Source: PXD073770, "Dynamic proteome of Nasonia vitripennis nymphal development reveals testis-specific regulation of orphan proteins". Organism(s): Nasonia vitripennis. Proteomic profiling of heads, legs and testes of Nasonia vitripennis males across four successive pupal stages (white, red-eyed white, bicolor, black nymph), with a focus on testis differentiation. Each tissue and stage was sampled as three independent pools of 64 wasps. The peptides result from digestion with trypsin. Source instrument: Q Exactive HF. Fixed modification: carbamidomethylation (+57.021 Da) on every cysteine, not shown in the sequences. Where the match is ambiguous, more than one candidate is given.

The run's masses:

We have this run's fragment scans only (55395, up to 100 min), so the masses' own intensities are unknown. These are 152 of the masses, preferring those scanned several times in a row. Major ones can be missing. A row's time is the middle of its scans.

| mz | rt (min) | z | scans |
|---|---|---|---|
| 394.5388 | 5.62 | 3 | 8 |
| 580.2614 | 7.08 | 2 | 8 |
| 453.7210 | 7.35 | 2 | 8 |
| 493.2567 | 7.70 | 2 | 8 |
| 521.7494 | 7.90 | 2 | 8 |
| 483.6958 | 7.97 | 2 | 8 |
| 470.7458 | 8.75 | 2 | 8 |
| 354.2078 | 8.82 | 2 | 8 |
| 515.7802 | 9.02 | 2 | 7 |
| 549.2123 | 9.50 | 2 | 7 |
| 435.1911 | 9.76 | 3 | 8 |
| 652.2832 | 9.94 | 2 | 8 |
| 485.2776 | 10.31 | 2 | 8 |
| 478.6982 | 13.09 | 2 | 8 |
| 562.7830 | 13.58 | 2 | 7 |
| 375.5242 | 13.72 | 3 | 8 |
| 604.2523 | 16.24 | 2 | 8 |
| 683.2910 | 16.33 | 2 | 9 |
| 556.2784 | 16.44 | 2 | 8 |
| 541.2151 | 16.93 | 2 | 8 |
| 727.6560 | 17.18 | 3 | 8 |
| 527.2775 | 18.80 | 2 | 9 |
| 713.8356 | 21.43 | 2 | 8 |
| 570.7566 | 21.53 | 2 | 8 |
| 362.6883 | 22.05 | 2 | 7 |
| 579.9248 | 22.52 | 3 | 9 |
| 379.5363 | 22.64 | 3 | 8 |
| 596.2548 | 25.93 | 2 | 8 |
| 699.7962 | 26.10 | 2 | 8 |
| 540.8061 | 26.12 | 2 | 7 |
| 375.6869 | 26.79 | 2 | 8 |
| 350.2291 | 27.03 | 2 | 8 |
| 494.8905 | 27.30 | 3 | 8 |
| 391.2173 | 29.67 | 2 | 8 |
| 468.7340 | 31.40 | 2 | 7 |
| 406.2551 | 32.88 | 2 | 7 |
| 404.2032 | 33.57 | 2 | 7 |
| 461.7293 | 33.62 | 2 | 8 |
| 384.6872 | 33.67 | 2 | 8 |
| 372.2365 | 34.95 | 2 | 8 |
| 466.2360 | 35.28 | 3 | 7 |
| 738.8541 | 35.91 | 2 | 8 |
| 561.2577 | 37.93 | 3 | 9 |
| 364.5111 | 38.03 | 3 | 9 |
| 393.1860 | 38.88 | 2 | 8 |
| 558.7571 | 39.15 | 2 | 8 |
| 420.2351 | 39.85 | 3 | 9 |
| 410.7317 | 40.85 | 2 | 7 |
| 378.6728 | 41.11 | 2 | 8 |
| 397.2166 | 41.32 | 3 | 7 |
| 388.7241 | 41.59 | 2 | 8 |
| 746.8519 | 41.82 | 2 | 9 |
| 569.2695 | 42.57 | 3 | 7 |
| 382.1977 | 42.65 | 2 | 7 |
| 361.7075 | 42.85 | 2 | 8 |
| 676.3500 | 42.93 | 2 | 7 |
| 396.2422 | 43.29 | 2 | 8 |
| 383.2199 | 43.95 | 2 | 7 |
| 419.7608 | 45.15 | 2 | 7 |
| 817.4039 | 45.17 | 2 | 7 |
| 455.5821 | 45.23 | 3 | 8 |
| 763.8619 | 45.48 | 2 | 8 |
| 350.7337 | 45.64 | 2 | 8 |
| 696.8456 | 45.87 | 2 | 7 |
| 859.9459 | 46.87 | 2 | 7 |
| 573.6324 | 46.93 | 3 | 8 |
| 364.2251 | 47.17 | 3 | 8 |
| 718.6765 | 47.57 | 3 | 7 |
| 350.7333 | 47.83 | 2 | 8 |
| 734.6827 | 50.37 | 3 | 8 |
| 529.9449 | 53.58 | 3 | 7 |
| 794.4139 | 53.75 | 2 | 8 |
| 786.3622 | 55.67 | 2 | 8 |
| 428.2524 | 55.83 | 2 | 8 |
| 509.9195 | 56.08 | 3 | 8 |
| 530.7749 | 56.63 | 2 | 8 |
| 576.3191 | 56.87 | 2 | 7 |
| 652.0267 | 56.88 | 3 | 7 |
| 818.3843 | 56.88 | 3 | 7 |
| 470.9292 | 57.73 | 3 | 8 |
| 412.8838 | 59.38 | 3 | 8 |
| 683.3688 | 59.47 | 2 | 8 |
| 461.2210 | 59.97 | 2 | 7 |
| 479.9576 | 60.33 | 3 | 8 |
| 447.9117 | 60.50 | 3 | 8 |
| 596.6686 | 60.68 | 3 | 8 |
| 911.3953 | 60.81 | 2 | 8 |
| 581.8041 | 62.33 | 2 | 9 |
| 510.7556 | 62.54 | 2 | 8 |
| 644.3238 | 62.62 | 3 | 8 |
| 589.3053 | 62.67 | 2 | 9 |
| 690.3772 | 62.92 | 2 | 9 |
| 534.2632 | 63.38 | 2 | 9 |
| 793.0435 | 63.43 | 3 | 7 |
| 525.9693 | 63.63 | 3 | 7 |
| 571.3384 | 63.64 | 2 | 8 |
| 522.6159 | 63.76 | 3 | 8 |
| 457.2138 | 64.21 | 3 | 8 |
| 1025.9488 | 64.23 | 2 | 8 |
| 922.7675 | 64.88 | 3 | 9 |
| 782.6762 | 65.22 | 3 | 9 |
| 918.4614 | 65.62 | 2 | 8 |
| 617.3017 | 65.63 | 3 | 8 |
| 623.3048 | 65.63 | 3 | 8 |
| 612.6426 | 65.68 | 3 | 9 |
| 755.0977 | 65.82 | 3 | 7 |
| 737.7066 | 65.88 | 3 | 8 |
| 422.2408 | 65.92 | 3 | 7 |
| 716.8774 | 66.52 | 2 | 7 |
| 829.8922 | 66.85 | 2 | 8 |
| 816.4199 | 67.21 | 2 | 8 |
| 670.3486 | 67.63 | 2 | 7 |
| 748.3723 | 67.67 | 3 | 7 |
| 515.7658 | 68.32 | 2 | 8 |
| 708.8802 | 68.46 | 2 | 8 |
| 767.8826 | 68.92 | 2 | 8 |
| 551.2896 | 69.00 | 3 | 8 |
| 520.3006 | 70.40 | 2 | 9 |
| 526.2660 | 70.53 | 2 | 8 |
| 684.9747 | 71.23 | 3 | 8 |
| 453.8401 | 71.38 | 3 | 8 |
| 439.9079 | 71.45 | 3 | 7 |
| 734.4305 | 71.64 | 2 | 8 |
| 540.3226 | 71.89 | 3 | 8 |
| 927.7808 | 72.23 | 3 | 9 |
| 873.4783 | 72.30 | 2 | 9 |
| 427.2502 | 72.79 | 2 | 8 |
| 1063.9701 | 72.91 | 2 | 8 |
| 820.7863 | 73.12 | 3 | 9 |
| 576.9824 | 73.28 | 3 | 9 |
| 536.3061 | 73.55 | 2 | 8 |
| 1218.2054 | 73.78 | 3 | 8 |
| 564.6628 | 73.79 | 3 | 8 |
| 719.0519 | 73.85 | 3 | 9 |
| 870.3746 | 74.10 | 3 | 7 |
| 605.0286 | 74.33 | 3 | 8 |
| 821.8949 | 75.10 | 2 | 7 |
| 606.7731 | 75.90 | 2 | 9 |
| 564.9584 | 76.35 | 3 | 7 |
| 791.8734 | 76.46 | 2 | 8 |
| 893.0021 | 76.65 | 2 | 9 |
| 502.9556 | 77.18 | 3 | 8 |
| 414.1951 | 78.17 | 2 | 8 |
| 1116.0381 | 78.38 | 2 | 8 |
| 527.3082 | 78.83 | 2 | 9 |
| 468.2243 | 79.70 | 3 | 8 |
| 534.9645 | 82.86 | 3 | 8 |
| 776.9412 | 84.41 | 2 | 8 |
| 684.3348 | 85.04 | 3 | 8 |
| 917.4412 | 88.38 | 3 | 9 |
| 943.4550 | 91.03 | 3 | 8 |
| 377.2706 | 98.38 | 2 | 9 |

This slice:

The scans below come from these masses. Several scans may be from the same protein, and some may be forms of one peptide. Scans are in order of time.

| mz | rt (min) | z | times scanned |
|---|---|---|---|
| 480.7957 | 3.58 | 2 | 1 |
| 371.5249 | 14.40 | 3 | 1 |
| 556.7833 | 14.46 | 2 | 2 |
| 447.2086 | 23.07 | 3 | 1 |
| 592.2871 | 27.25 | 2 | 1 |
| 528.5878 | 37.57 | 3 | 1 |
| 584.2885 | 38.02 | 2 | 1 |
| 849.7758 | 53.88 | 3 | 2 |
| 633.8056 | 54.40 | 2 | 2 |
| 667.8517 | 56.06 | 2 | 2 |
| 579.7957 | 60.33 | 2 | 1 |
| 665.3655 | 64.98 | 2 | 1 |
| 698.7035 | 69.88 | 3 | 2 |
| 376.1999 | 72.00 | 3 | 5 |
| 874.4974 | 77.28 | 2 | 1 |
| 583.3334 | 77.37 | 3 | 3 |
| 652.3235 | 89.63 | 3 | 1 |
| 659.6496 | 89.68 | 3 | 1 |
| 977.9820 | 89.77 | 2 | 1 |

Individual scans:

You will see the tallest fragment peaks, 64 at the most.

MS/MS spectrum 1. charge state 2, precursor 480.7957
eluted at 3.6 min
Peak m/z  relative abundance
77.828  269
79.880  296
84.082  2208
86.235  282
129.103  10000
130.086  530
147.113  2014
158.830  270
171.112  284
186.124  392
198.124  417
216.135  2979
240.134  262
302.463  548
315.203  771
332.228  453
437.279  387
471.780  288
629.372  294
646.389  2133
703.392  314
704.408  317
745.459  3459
Marked peaks: 84.082 immonium K-NH3; 129.103 y(1)-H2O; 130.086 y(1)-NH3; 147.113 y(1); 186.124 internal GK; 198.124 b(2)-H2O; 216.135 b(2); 315.203 b(3); 332.228 y(3); 437.279 y(8)++; 646.389 y(6); 745.459 y(7)
Putative peptide: SKVNTVGKK - very high, 99%
From: Dipeptidyl peptidase 3 (100117644, A0A7M7H393)

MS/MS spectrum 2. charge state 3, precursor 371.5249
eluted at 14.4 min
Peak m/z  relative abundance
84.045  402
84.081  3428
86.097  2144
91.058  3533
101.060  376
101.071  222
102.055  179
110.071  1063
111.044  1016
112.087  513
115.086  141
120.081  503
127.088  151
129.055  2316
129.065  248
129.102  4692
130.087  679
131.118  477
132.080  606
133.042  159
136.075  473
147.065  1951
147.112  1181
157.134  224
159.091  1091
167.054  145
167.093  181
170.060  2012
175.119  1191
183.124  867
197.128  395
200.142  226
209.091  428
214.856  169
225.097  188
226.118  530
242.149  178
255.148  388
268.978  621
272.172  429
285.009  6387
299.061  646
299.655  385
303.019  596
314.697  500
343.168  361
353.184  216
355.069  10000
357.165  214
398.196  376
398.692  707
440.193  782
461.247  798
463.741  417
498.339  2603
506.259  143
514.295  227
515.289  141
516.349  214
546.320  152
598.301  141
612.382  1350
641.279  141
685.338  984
Marked peaks: 84.045 immonium Q-NH3; 86.097 immonium L/I; 101.071 immonium Q; 110.071 immonium H; 112.087 immonium R-NH3; 159.091 immonium W; 175.119 y(1); 272.172 a(2); 299.655 y(5)++; 343.168 y(6)++; 398.196 y(7)-H2O++; 398.692 y(7)-NH3++; 461.247 y(4); 463.741 y(8)++; 598.301 y(5); 685.338 y(6)
Putative peptide: WLQSHSQAR - very high, 99%
From: Dipeptidyl peptidase 3 (100117644, A0A7M7H393)

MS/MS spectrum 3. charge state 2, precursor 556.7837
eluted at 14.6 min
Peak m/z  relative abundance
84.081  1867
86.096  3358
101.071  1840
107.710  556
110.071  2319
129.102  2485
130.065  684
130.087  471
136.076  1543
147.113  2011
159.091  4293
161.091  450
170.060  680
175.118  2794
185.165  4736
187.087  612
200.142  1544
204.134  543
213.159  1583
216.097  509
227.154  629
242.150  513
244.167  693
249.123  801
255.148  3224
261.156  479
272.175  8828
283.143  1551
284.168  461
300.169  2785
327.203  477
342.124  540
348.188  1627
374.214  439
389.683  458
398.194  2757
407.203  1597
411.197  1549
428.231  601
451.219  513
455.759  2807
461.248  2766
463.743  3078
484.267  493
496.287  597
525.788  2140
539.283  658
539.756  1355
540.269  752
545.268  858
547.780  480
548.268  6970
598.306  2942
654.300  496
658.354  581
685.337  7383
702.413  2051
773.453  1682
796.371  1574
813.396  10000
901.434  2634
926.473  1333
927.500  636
The same neutral mass as scan 2, at another charge and at about the same time. The peaks in common include that scan's y(1), y(4), y(5), y(6) and y(8)++.
Marked peaks: 86.096 immonium L/I; 101.071 immonium Q; 110.071 immonium H; 159.091 immonium W; 175.118 y(1); 216.097 internal QS; 242.150 internal LQ; 272.175 a(2); 300.169 b(2); 374.214 y(3); 398.194 y(7)-H2O++; 407.203 y(7)++; 411.197 b(3)-NH3; 428.231 b(3); 461.248 y(4); 463.743 y(8)++; 547.780 precursor-H2O++; 548.268 precursor-NH3++; 598.306 y(5); 685.337 y(6); 796.371 y(7)-NH3; 813.396 y(7); 926.473 y(8)
Putative peptide: WLQSHSQAR - very high, 99%
From: Dipeptidyl peptidase 3 (100117644, A0A7M7H393)
Apparently also in the isolation window: VINEISSSHK (2+, m/z 557.30): 147.113 y(1); 213.159 b(2); 327.203 b(3); 545.268 y(5); 658.354 y(6); 901.434 y(8)

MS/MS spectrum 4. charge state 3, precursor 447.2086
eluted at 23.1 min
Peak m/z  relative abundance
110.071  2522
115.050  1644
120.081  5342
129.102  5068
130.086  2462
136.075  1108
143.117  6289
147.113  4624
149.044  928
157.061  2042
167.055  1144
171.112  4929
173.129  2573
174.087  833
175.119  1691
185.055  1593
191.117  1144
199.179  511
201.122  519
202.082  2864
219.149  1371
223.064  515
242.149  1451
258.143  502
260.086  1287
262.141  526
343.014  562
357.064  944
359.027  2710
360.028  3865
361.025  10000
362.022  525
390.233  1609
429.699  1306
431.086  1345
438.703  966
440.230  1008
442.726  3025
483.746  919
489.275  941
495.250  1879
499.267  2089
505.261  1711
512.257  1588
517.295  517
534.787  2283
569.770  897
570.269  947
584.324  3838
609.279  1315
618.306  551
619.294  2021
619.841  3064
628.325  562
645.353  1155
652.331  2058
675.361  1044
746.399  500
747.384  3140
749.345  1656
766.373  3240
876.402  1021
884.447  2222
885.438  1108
Marked peaks: 120.081 immonium F; 129.102 y(1)-H2O; 130.086 y(1)-NH3; 147.113 y(1); 174.087 a(2); 185.055 b(2)-NH3; 202.082 b(2); 258.143 internal GSL; 260.086 internal DGS; 262.141 y(2); 390.233 y(3); 440.230 y(7)++; 483.746 y(8)++; 505.261 y(4); 512.257 y(9)++; 569.770 y(10)++; 570.269 y(10)++ isotope; 652.331 y(5); 749.345 y(6)-NH3; 766.373 y(6)
Putative peptide: SNDGSLNFDKDK - very high, 99%
From: Dipeptidyl peptidase 3 (100117644, A0A7M7H393)

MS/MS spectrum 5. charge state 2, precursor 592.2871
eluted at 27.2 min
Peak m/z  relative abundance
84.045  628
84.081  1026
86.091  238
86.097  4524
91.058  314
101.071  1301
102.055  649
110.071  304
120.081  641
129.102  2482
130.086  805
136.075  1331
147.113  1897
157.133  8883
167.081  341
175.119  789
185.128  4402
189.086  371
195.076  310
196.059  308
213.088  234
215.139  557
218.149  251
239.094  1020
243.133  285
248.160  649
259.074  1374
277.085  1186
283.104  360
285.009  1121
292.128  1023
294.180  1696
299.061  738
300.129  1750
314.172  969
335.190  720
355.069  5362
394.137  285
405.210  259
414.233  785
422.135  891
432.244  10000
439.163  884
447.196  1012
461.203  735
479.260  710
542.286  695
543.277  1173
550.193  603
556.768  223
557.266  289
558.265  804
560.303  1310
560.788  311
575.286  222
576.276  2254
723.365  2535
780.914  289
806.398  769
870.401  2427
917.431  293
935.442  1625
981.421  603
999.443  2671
Marked peaks: 84.045 immonium E-H2O; 84.081 immonium K-NH3; 86.097 immonium L/I; 101.071 immonium Q; 102.055 immonium E; 129.102 y(1)-H2O; 130.086 y(1)-NH3; 136.075 immonium Y; 147.113 y(1); 157.133 a(2); 185.128 b(2); 189.086 internal ST; 215.139 internal LE-CO; 243.133 internal LE; 248.160 y(2); 259.074 internal EM[Oxidation]-H2O; 277.085 internal EM[Oxidation]; 292.128 internal YQ; 314.172 b(3); 335.190 y(3); 414.233 y(4)-H2O; 432.244 y(4); 439.163 internal M[Oxidation]YQ; 461.203 b(4); 543.277 y(5)-NH3; 556.768 y(9)++; 557.266 y(9)++ isotope; 560.303 y(5); 723.365 y(6); 806.398 y(7)-CH4SO; 870.401 y(7); 935.442 y(8)-CH4SO; 999.443 y(8)
Putative peptide: ALEM[Oxidation]YQPSTK - very high, 99%
From: Dipeptidyl peptidase 3 (100117644, A0A7M7H393)

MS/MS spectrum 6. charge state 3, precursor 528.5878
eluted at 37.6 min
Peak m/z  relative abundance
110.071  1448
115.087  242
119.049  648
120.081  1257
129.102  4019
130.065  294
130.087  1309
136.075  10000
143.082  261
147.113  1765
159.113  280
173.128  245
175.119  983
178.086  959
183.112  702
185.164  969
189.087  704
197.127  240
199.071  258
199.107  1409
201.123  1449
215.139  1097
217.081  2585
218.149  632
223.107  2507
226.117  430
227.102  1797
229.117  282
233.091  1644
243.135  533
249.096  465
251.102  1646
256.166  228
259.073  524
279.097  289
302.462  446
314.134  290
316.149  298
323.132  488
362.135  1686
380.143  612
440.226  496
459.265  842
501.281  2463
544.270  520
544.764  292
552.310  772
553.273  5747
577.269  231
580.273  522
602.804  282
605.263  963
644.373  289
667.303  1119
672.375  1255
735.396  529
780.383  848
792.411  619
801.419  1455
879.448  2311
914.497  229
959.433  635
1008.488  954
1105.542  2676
Marked peaks: 110.071 immonium H; 129.102 y(1)-H2O; 130.087 y(1)-NH3; 136.075 immonium Y; 147.113 y(1); 189.087 internal SE-CO; 197.127 internal VP; 199.071 internal SE-H2O; 199.107 internal PE-CO; 201.123 y(2)-NH3; 217.081 internal SE; 218.149 y(2); 223.107 a(2); 227.102 internal PE; 229.117 internal EV; 233.091 b(2)-H2O; 251.102 b(2); 314.134 internal PES; 316.149 internal SEV; 362.135 b(3)-H2O; 380.143 b(3); 440.226 y(8)++; 501.281 y(4); 544.270 y(10)-H2O++; 544.764 y(10)-NH3++; 553.273 y(10)++; 602.804 y(11)++; 605.263 internal PESGPH; 735.396 y(6); 792.411 y(7); 879.448 y(8); 1008.488 y(9); 1105.542 y(10)
Putative peptide: YSEVPESGPHPWAK - very high, 99%
From: Dipeptidyl peptidase 3 (100117644, A0A7M7H393)

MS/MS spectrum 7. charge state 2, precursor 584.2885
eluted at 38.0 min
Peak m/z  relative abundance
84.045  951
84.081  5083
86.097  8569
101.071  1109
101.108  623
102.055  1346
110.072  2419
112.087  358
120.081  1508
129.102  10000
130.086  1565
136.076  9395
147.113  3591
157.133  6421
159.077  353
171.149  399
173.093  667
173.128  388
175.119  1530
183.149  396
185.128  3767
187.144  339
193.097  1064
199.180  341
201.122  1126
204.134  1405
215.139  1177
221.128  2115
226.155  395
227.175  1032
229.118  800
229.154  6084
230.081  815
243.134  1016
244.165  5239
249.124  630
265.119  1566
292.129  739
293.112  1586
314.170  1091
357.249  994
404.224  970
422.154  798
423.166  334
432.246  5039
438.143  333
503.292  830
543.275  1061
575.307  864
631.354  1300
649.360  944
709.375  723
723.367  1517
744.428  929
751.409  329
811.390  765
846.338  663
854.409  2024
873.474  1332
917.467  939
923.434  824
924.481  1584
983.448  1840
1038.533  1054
Against scan 5, this peptide measures about 16.00 Da lighter. Shared peaks include that scan's b(2), b(3), y(1), y(4) and y(6). Shifted by that mass: that scan's y(7) to 854.409, y(8) to 983.448.
Marked peaks: 84.045 immonium E-H2O; 84.081 immonium K-NH3; 86.097 immonium L/I; 101.071 immonium Q; 101.108 immonium K; 102.055 immonium E; 129.102 y(1)-H2O; 130.086 y(1)-NH3; 136.076 immonium Y; 147.113 y(1); 157.133 a(2); 185.128 b(2); 314.170 b(3); 432.246 y(4); 543.275 y(5)-NH3; 723.367 y(6); 854.409 y(7); 983.448 y(8)
Putative peptide: ALEMYQPSTK - very high, 99%
From: Dipeptidyl peptidase 3 (100117644, A0A7M7H393)

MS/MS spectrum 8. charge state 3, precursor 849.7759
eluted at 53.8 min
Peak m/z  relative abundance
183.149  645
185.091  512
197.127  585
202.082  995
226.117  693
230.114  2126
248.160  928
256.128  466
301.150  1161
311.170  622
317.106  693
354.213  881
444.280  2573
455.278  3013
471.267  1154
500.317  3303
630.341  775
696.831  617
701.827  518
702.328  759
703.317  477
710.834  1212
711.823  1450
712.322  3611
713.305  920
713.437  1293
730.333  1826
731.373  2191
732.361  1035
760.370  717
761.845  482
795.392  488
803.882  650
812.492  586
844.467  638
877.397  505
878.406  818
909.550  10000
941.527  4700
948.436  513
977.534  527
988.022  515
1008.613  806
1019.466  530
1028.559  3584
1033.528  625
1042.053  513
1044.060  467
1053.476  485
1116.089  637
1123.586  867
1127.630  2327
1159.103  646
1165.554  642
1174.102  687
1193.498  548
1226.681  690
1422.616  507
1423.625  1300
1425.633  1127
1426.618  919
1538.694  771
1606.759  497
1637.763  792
Against scan 4, this peptide measures about 1207.70 Da heavier. The peaks in common include that scan's b(2). Moved by the same mass, divided by the ion's charge: that scan's y(7)++ to 1044.060 (y(19)++ here), y(9)++ to 1116.089 (y(21)++ here).
Marked peaks: 202.082 b(2); 248.160 y(2); 317.106 b(3); 444.280 y(4); 471.267 y(9)++; 630.341 y(6); 701.827 b(13)-H2O++; 702.328 b(13)-NH3++; 710.834 b(13)++; 760.370 b(14)++; 803.882 b(15)++; 844.467 y(8); 941.527 y(9); 1028.559 y(10); 1044.060 y(19)++; 1116.089 y(21)++; 1127.630 y(11); 1193.498 b(11); 1226.681 y(12); 1606.759 b(15)
Putative peptide: SNDGSLNFDKDKVVSPITGEPVTK - high, 90%
From: Dipeptidyl peptidase 3 (100117644, A0A7M7H393)
Apparently also in the isolation window: SAAAYEQNAFKDELVPVNVPQKK (3+, m/z 849.45): 230.114 b(3); 301.150 b(4); 500.317 y(4); 812.492 y(7); 909.550 y(8); 1008.613 y(9); 1538.694 b(14); 1637.763 b(15)

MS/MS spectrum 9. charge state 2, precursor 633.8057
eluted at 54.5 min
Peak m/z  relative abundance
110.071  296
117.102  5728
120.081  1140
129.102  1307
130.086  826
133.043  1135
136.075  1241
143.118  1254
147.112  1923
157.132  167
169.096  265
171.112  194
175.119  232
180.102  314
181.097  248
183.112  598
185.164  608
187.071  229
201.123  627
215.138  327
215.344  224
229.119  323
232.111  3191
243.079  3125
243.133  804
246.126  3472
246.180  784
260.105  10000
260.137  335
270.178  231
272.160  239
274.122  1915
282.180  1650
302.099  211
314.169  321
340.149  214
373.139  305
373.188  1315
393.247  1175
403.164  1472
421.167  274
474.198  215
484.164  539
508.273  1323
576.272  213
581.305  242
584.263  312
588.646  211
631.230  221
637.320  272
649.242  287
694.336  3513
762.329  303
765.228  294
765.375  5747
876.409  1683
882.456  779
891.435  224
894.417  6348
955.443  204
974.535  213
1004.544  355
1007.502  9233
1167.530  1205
Marked peaks: 120.081 immonium F; 129.102 y(1)-H2O; 130.086 y(1)-NH3; 133.043 immonium C(cam); 147.112 y(1); 187.071 internal GE; 215.138 internal LE-CO; 232.111 a(2); 243.133 internal LE; 246.126 internal CL-CO; 246.180 y(2); 260.105 b(2); 274.122 internal CL; 302.099 internal GED; 314.169 internal LEA; 373.188 b(3); 393.247 y(3); 403.164 internal CLE; 474.198 internal CLEA; 508.273 y(4); 584.263 y(10)++; 637.320 y(5); 694.336 y(6); 765.375 y(7); 876.409 y(8)-H2O; 894.417 y(8); 1007.502 y(9); 1167.530 y(10)
Putative peptide: VCLEAGEDFVK - very high, 99%
From: Dipeptidyl peptidase 3 (100117644, A0A7M7H393)

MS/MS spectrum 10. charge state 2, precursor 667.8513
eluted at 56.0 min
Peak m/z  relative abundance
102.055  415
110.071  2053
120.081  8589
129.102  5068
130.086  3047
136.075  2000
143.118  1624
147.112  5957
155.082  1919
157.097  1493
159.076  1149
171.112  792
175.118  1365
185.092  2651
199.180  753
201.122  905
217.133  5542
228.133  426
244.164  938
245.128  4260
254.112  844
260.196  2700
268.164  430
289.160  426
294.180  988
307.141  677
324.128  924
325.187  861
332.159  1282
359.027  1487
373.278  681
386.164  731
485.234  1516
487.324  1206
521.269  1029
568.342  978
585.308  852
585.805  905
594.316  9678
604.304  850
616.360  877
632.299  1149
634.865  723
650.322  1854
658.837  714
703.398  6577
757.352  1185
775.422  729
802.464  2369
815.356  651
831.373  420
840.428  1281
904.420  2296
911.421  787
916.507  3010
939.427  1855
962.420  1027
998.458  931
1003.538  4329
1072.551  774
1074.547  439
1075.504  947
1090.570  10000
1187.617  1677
Marked peaks: 102.055 immonium E; 120.081 immonium F; 129.102 y(1)-H2O; 130.086 y(1)-NH3; 147.112 y(1); 157.097 internal PS-CO; 185.092 internal PS; 217.133 a(2); 228.133 internal NL; 245.128 b(2); 260.196 y(2); 332.159 b(3); 373.278 y(3); 386.164 internal PSSN; 485.234 internal PSSNV; 487.324 y(4); 585.308 y(11)-H2O++; 585.805 y(11)-NH3++; 594.316 y(11)++; 604.304 a(6); 616.360 y(5); 632.299 b(6); 658.837 precursor-H2O++; 703.398 y(6); 802.464 y(7); 916.507 y(8); 962.420 b(9); 1003.538 y(9); 1072.551 y(10)-H2O; 1075.504 b(10); 1090.570 y(10); 1187.617 y(11)
Putative peptide: FPSSNVSENLLK - very high, 99%
From: Dipeptidyl peptidase 3 (100117644, A0A7M7H393)

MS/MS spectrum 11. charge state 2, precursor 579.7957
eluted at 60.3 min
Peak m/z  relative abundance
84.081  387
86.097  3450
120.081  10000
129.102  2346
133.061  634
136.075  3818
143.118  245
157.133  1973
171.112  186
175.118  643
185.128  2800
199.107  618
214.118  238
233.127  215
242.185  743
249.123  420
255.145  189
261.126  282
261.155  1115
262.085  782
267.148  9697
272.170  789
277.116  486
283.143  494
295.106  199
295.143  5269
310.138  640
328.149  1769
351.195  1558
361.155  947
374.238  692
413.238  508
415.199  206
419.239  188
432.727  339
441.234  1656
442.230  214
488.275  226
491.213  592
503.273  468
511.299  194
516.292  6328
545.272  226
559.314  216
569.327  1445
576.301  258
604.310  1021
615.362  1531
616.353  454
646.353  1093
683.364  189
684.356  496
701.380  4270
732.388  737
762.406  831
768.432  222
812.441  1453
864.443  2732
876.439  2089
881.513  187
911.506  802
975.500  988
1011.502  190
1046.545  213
Marked peaks: 84.081 immonium K-NH3; 86.097 immonium L/I; 120.081 immonium F; 133.061 y(1); 136.075 immonium Y; 171.112 internal PT-CO; 199.107 internal PT; 242.185 internal LK; 261.155 y(2); 267.148 a(2); 295.143 b(2); 310.138 internal PTE-H2O; 328.149 internal PTE; 351.195 y(6)++; 374.238 y(3); 432.727 y(7)++; 441.234 internal PTEL; 491.213 internal YPTE; 569.327 internal PTELK; 683.364 y(6)-H2O; 684.356 y(6)-NH3; 701.380 y(6); 864.443 y(7); 1011.502 y(8)
Putative peptide: FFYPTELKN - very high, 99%
From: Dipeptidyl peptidase 3 (100117644, A0A7M7H393)

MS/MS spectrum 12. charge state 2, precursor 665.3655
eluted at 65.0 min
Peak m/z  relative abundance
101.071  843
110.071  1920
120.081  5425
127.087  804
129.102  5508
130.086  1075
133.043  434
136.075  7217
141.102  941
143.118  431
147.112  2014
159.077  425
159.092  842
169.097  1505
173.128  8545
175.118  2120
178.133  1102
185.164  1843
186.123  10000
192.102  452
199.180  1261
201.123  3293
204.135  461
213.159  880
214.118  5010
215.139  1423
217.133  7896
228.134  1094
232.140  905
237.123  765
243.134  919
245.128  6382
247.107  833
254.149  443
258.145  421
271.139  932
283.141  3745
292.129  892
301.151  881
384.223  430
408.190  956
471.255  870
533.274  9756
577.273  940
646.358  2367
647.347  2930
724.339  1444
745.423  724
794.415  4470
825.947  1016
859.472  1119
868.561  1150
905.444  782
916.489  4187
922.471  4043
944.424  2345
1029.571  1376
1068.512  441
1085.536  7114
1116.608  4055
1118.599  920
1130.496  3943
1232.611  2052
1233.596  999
Marked peaks: 129.102 y(1)-H2O; 130.086 y(1)-NH3; 147.112 y(1); 186.123 a(2); 214.118 b(2); 258.145 internal SLG; 271.139 internal GNV; 283.141 b(3)-H2O; 301.151 b(3); 384.223 internal LGNV; 471.255 b(5); 533.274 y(5); 646.358 y(6); 745.423 y(7); 859.472 y(8); 916.489 y(9); 1029.571 y(10); 1116.608 y(11)
Putative peptide: NVSLGNVIPASMK - very high, 99%
From: Dipeptidyl peptidase 3 (100117644, A0A7M7H393)

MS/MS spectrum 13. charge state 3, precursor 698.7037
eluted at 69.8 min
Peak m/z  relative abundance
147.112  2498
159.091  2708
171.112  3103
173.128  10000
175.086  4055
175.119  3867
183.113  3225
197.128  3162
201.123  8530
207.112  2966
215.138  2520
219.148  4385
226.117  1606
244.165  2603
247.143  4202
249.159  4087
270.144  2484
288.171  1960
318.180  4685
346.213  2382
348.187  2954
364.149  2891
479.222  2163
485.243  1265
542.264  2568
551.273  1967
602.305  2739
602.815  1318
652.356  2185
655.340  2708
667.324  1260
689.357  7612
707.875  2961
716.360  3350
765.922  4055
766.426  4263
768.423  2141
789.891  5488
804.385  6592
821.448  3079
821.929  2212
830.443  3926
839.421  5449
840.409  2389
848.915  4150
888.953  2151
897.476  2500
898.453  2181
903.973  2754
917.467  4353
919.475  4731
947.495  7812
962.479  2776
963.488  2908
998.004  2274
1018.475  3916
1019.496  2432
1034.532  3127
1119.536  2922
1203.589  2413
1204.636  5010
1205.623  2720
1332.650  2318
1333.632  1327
Marked peaks: 147.112 y(1); 173.128 a(2); 183.113 b(2)-H2O; 201.123 b(2); 270.144 b(3)-H2O; 348.187 y(4); 364.149 internal SFE; 485.243 y(5); 542.264 y(6); 602.815 y(12)++; 652.356 y(13)++; 655.340 y(7); 707.875 y(14)-NH3++; 765.922 y(15)++; 766.426 y(15)++ isotope; 768.423 y(8); 821.448 y(16)-H2O++; 821.929 y(16)-NH3++; 830.443 y(16)++; 897.476 y(9); 903.973 y(17)++; 947.495 b(9); 998.004 y(19)++; 1034.532 y(10); 1204.636 y(12)
Putative peptide: VTSFEVQVGLHELLGHGSGK - very high, 99%
From: Dipeptidyl peptidase 3 (100117644, A0A7M7H393)

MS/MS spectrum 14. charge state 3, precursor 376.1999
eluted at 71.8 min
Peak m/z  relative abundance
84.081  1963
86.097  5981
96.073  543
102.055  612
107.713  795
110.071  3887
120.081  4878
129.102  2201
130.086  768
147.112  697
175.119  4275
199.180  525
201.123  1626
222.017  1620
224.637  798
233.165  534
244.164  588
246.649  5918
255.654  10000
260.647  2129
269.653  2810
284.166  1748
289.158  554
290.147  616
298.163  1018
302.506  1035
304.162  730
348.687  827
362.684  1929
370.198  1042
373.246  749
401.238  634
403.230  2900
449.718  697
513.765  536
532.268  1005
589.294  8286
Marked peaks: 84.081 immonium K-NH3; 86.097 immonium L/I; 102.055 immonium E; 110.071 immonium H; 175.119 y(1); 289.158 b(5)-H2O++; 290.147 y(2); 298.163 b(5)++; 370.198 precursor-H2O+++; 532.268 y(4)
Putative peptide: KLEHSLEDR - low, 45%; or other - low, 55%
From: Nonsense-mediated mRNA decay factor SMG8 (A0A7M7GFQ9), if the peptide is right

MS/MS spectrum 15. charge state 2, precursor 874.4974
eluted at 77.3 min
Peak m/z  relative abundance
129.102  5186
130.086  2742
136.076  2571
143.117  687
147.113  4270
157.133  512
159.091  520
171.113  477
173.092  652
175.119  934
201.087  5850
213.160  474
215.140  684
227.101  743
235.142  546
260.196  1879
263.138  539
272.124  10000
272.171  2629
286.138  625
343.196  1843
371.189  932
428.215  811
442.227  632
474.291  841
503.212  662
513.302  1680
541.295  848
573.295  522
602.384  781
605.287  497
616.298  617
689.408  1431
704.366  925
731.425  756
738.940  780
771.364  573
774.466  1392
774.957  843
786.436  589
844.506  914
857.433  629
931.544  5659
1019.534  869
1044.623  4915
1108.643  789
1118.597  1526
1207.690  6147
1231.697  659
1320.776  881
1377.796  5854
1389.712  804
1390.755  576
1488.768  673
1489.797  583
Marked peaks: 129.102 y(1)-H2O; 130.086 y(1)-NH3; 136.076 immonium Y; 143.117 internal AV-CO; 147.113 y(1); 171.113 internal AV; 173.092 a(2); 201.087 b(2); 213.160 internal VI; 260.196 y(2); 272.124 b(3); 343.196 a(4); 371.189 b(4); 428.215 b(5); 474.291 y(4); 513.302 a(6); 541.295 b(6); 602.384 y(5); 689.408 y(12)++; 704.366 b(7); 731.425 y(6); 738.940 y(13)++; 774.466 y(14)++; 844.506 y(7); 931.544 y(8); 1044.623 y(9); 1207.690 y(10); 1320.776 y(11); 1377.796 y(12); 1389.712 b(13); 1488.768 b(14)
Putative peptide: AEAVGLYLSLEKDVIK - very high, 99%
From: Dipeptidyl peptidase 3 (100117644, A0A7M7H393)

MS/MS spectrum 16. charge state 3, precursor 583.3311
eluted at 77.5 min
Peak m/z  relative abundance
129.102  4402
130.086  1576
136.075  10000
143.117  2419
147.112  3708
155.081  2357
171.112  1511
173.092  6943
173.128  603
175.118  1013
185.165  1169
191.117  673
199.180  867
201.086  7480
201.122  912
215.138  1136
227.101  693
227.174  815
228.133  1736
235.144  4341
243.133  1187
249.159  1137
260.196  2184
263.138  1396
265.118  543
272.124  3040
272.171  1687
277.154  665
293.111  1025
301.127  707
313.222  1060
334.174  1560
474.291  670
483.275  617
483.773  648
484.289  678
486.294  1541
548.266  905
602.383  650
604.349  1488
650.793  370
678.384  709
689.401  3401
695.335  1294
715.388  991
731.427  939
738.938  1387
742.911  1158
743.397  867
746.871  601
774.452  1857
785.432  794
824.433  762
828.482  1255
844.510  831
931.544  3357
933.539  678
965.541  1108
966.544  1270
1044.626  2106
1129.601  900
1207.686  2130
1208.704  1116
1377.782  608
The same neutral mass as scan 15, in a different charge state and at about the same time. Recurring here: scan 15's y(7), y(8), y(9), y(10), y(12), y(12)++, y(13)++ and y(14)++.
Marked peaks: 129.102 y(1)-H2O; 130.086 y(1)-NH3; 136.075 immonium Y; 143.117 internal AV-CO; 147.112 y(1); 171.112 internal AV; 173.092 a(2); 173.128 internal LS-CO; 201.086 b(2); 201.122 internal LS; 215.138 internal LE-CO; 228.133 internal AVG; 243.133 internal LE; 249.159 internal LY-CO; 260.196 y(2); 272.124 b(3); 277.154 internal LY; 334.174 internal GLY; 474.291 y(4); 602.383 y(5); 604.349 y(10)++; 689.401 y(12)++; 731.427 y(6); 738.938 y(13)++; 774.452 y(14)++; 844.510 y(7); 931.544 y(8); 1044.626 y(9); 1207.686 y(10); 1377.782 y(12)
Putative peptide: AEAVGLYLSLEKDVIK - very high, 99%
From: Dipeptidyl peptidase 3 (100117644, A0A7M7H393)

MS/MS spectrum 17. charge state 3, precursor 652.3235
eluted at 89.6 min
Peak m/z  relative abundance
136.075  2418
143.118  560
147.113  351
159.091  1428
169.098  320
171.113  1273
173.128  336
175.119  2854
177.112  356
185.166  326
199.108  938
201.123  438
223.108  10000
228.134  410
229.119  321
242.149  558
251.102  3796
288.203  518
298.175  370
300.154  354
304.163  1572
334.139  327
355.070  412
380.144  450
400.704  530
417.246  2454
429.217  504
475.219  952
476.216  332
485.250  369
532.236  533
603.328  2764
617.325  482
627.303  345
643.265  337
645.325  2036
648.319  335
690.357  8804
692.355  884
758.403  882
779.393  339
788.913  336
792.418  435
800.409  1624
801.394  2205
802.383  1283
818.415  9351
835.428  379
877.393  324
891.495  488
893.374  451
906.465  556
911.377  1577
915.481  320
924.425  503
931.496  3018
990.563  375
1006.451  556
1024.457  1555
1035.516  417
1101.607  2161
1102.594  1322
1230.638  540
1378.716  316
Marked peaks: 136.075 immonium Y; 143.118 internal GL-CO; 159.091 immonium W; 171.113 internal GL; 175.119 y(1); 199.108 internal PT; 223.108 a(2); 242.149 internal IQ; 251.102 b(2); 300.154 internal EGL; 304.163 y(2); 334.139 internal FEG; 380.144 b(3); 400.704 y(6)-H2O++; 417.246 y(3); 475.219 internal EPTF; 532.236 internal PTFEG; 603.328 y(4); 645.325 internal PTFEGL; 690.357 y(5); 800.409 y(6)-H2O; 801.394 y(6)-NH3; 818.415 y(6); 893.374 b(8)-H2O; 911.377 b(8); 931.496 y(7); 1006.451 b(9)-H2O; 1024.457 b(9); 1101.607 y(9); 1230.638 y(10)
Putative peptide: SYEPTFEGLIQSWIER - very high, 99%
From: Dipeptidyl peptidase 3 (100117644, A0A7M7H393)

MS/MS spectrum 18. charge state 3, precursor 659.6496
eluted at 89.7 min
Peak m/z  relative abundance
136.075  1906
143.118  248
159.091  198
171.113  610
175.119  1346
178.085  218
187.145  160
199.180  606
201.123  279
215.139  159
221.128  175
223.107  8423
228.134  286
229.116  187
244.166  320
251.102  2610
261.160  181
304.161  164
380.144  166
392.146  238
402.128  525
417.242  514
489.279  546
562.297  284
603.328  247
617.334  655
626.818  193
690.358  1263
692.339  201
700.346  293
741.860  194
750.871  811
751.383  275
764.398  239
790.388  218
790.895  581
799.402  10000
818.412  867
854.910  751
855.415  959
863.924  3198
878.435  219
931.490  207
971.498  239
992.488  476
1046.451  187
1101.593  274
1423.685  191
Against scan 17, this peptide measures about 21.98 Da heavier. The peaks in common include that scan's y(1), y(2), y(3), y(4), y(5), y(6), y(7) and y(9). Moved by the same mass: scan 17's b(9) to 1046.451.
Marked peaks: 136.075 immonium Y; 143.118 internal GL-CO; 159.091 immonium W; 171.113 internal GL; 175.119 y(1); 223.107 a(2); 251.102 b(2); 304.161 y(2); 380.144 b(3); 417.242 y(3); 603.328 y(4); 626.818 y(10)++; 690.358 y(5); 700.346 y(11)++; 741.860 y(12)-H2O++; 750.871 y(12)++; 790.388 y(13)-H2O++; 790.895 y(13)-NH3++; 799.402 y(13)++; 818.412 y(6); 854.910 y(14)-H2O++; 855.415 y(14)-NH3++; 863.924 y(14)++; 931.490 y(7); 1046.451 b(9); 1101.593 y(9)
Putative peptide: SYEPTFEGLIQSWIER, carrying a sodium ion in place of a proton (+21.982 Da) at an undetermined site - high, 90%
From: Dipeptidyl peptidase 3 (100117644, A0A7M7H393)

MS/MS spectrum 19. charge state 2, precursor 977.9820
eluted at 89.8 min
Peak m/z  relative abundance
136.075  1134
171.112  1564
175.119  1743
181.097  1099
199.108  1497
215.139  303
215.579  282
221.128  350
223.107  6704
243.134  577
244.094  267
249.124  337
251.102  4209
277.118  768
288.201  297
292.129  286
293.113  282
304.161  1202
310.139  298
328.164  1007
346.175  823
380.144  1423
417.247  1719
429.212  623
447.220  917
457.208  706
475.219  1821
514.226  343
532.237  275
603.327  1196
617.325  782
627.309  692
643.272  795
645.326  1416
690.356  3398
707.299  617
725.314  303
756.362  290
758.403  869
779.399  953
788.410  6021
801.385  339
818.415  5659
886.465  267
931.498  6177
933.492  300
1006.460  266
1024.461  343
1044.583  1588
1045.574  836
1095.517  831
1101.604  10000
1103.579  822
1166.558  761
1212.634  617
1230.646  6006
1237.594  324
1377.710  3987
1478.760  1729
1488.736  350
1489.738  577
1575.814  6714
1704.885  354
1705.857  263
The same neutral mass as scan 17, at another charge and at about the same time. The peaks in common include scan 17's y(2), y(3), y(4), y(5), y(6), y(7), y(9) and y(10).
Marked peaks: 136.075 immonium Y; 171.112 internal GL; 175.119 y(1); 181.097 internal PT-H2O; 199.108 internal PT; 215.139 internal IE-CO; 221.128 internal TF-CO; 223.107 a(2); 243.134 internal IE; 249.124 internal TF; 251.102 b(2); 277.118 internal FE; 293.113 internal YE; 304.161 y(2); 328.164 internal PTF-H2O; 346.175 internal PTF; 380.144 b(3); 417.247 y(3); 429.212 internal WIE; 447.220 internal FEGL; 475.219 internal EPTF; 532.237 internal PTFEG; 603.327 y(4); 645.326 internal PTFEGL; 690.356 y(5); 707.299 b(6)-H2O; 725.314 b(6); 779.399 y(13)-H2O++; 788.410 y(13)++; 801.385 y(6)-NH3; 818.415 y(6); 931.498 y(7); 1024.461 b(9); 1044.583 y(8); 1101.604 y(9); 1212.634 y(10)-H2O; 1230.646 y(10); 1377.710 y(11); 1478.760 y(12); 1575.814 y(13)
Putative peptide: SYEPTFEGLIQSWIER - very high, 99%
From: Dipeptidyl peptidase 3 (100117644, A0A7M7H393)

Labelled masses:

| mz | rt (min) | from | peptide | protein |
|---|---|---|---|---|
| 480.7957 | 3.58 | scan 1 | SKVNTVGKK | Dipeptidyl peptidase 3 (A0A7M7H393) |
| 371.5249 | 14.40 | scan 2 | WLQSHSQAR | Dipeptidyl peptidase 3 (A0A7M7H393) |
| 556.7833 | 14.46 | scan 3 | WLQSHSQAR | Dipeptidyl peptidase 3 (A0A7M7H393) |
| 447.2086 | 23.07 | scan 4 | SNDGSLNFDKDK | Dipeptidyl peptidase 3 (A0A7M7H393) |
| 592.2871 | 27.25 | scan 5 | ALEM[Oxidation]YQPSTK | Dipeptidyl peptidase 3 (A0A7M7H393) |
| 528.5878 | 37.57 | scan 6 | YSEVPESGPHPWAK | Dipeptidyl peptidase 3 (A0A7M7H393) |
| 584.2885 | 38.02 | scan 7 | ALEMYQPSTK | Dipeptidyl peptidase 3 (A0A7M7H393) |
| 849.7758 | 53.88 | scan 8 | SNDGSLNFDKDKVVSPITGEPVTK | Dipeptidyl peptidase 3 (A0A7M7H393) |
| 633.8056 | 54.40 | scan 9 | VCLEAGEDFVK | Dipeptidyl peptidase 3 (A0A7M7H393) |
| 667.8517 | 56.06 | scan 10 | FPSSNVSENLLK | Dipeptidyl peptidase 3 (A0A7M7H393) |
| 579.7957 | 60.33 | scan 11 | FFYPTELKN | Dipeptidyl peptidase 3 (A0A7M7H393) |
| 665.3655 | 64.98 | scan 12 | NVSLGNVIPASMK | Dipeptidyl peptidase 3 (A0A7M7H393) |
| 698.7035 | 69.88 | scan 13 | VTSFEVQVGLHELLGHGSGK | Dipeptidyl peptidase 3 (A0A7M7H393) |
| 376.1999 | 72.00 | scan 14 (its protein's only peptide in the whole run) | KLEHSLEDR (only a guess) | Nonsense-mediated mRNA decay factor SMG8 (A0A7M7GFQ9), if the peptide is right (rests on one peptide) |
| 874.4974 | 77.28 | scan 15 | AEAVGLYLSLEKDVIK | Dipeptidyl peptidase 3 (A0A7M7H393) |
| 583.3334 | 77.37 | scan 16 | AEAVGLYLSLEKDVIK | Dipeptidyl peptidase 3 (A0A7M7H393) |
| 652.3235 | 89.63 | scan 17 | SYEPTFEGLIQSWIER | Dipeptidyl peptidase 3 (A0A7M7H393) |
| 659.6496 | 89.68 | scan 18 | SYEPTFEGLIQSWIER + a sodium ion in place of a proton (+21.982 Da) (site open) | Dipeptidyl peptidase 3 (A0A7M7H393) |
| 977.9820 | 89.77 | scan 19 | SYEPTFEGLIQSWIER | Dipeptidyl peptidase 3 (A0A7M7H393) |

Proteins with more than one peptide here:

- Scans 1, 2, 3, 4, 5, 6, 7, 8, 9, 10, 11, 12, 13, 15, 16, 17, 18 and 19: 13 peptides of Dipeptidyl peptidase 3 (100117644, A0A7M7H393). These scans cover residues 459-471, 491-510, 515-538, 562-577, 605-614, 616-624, 630-640, 657-665, 693-706, 738-765 and 773-781 of its 781 residues.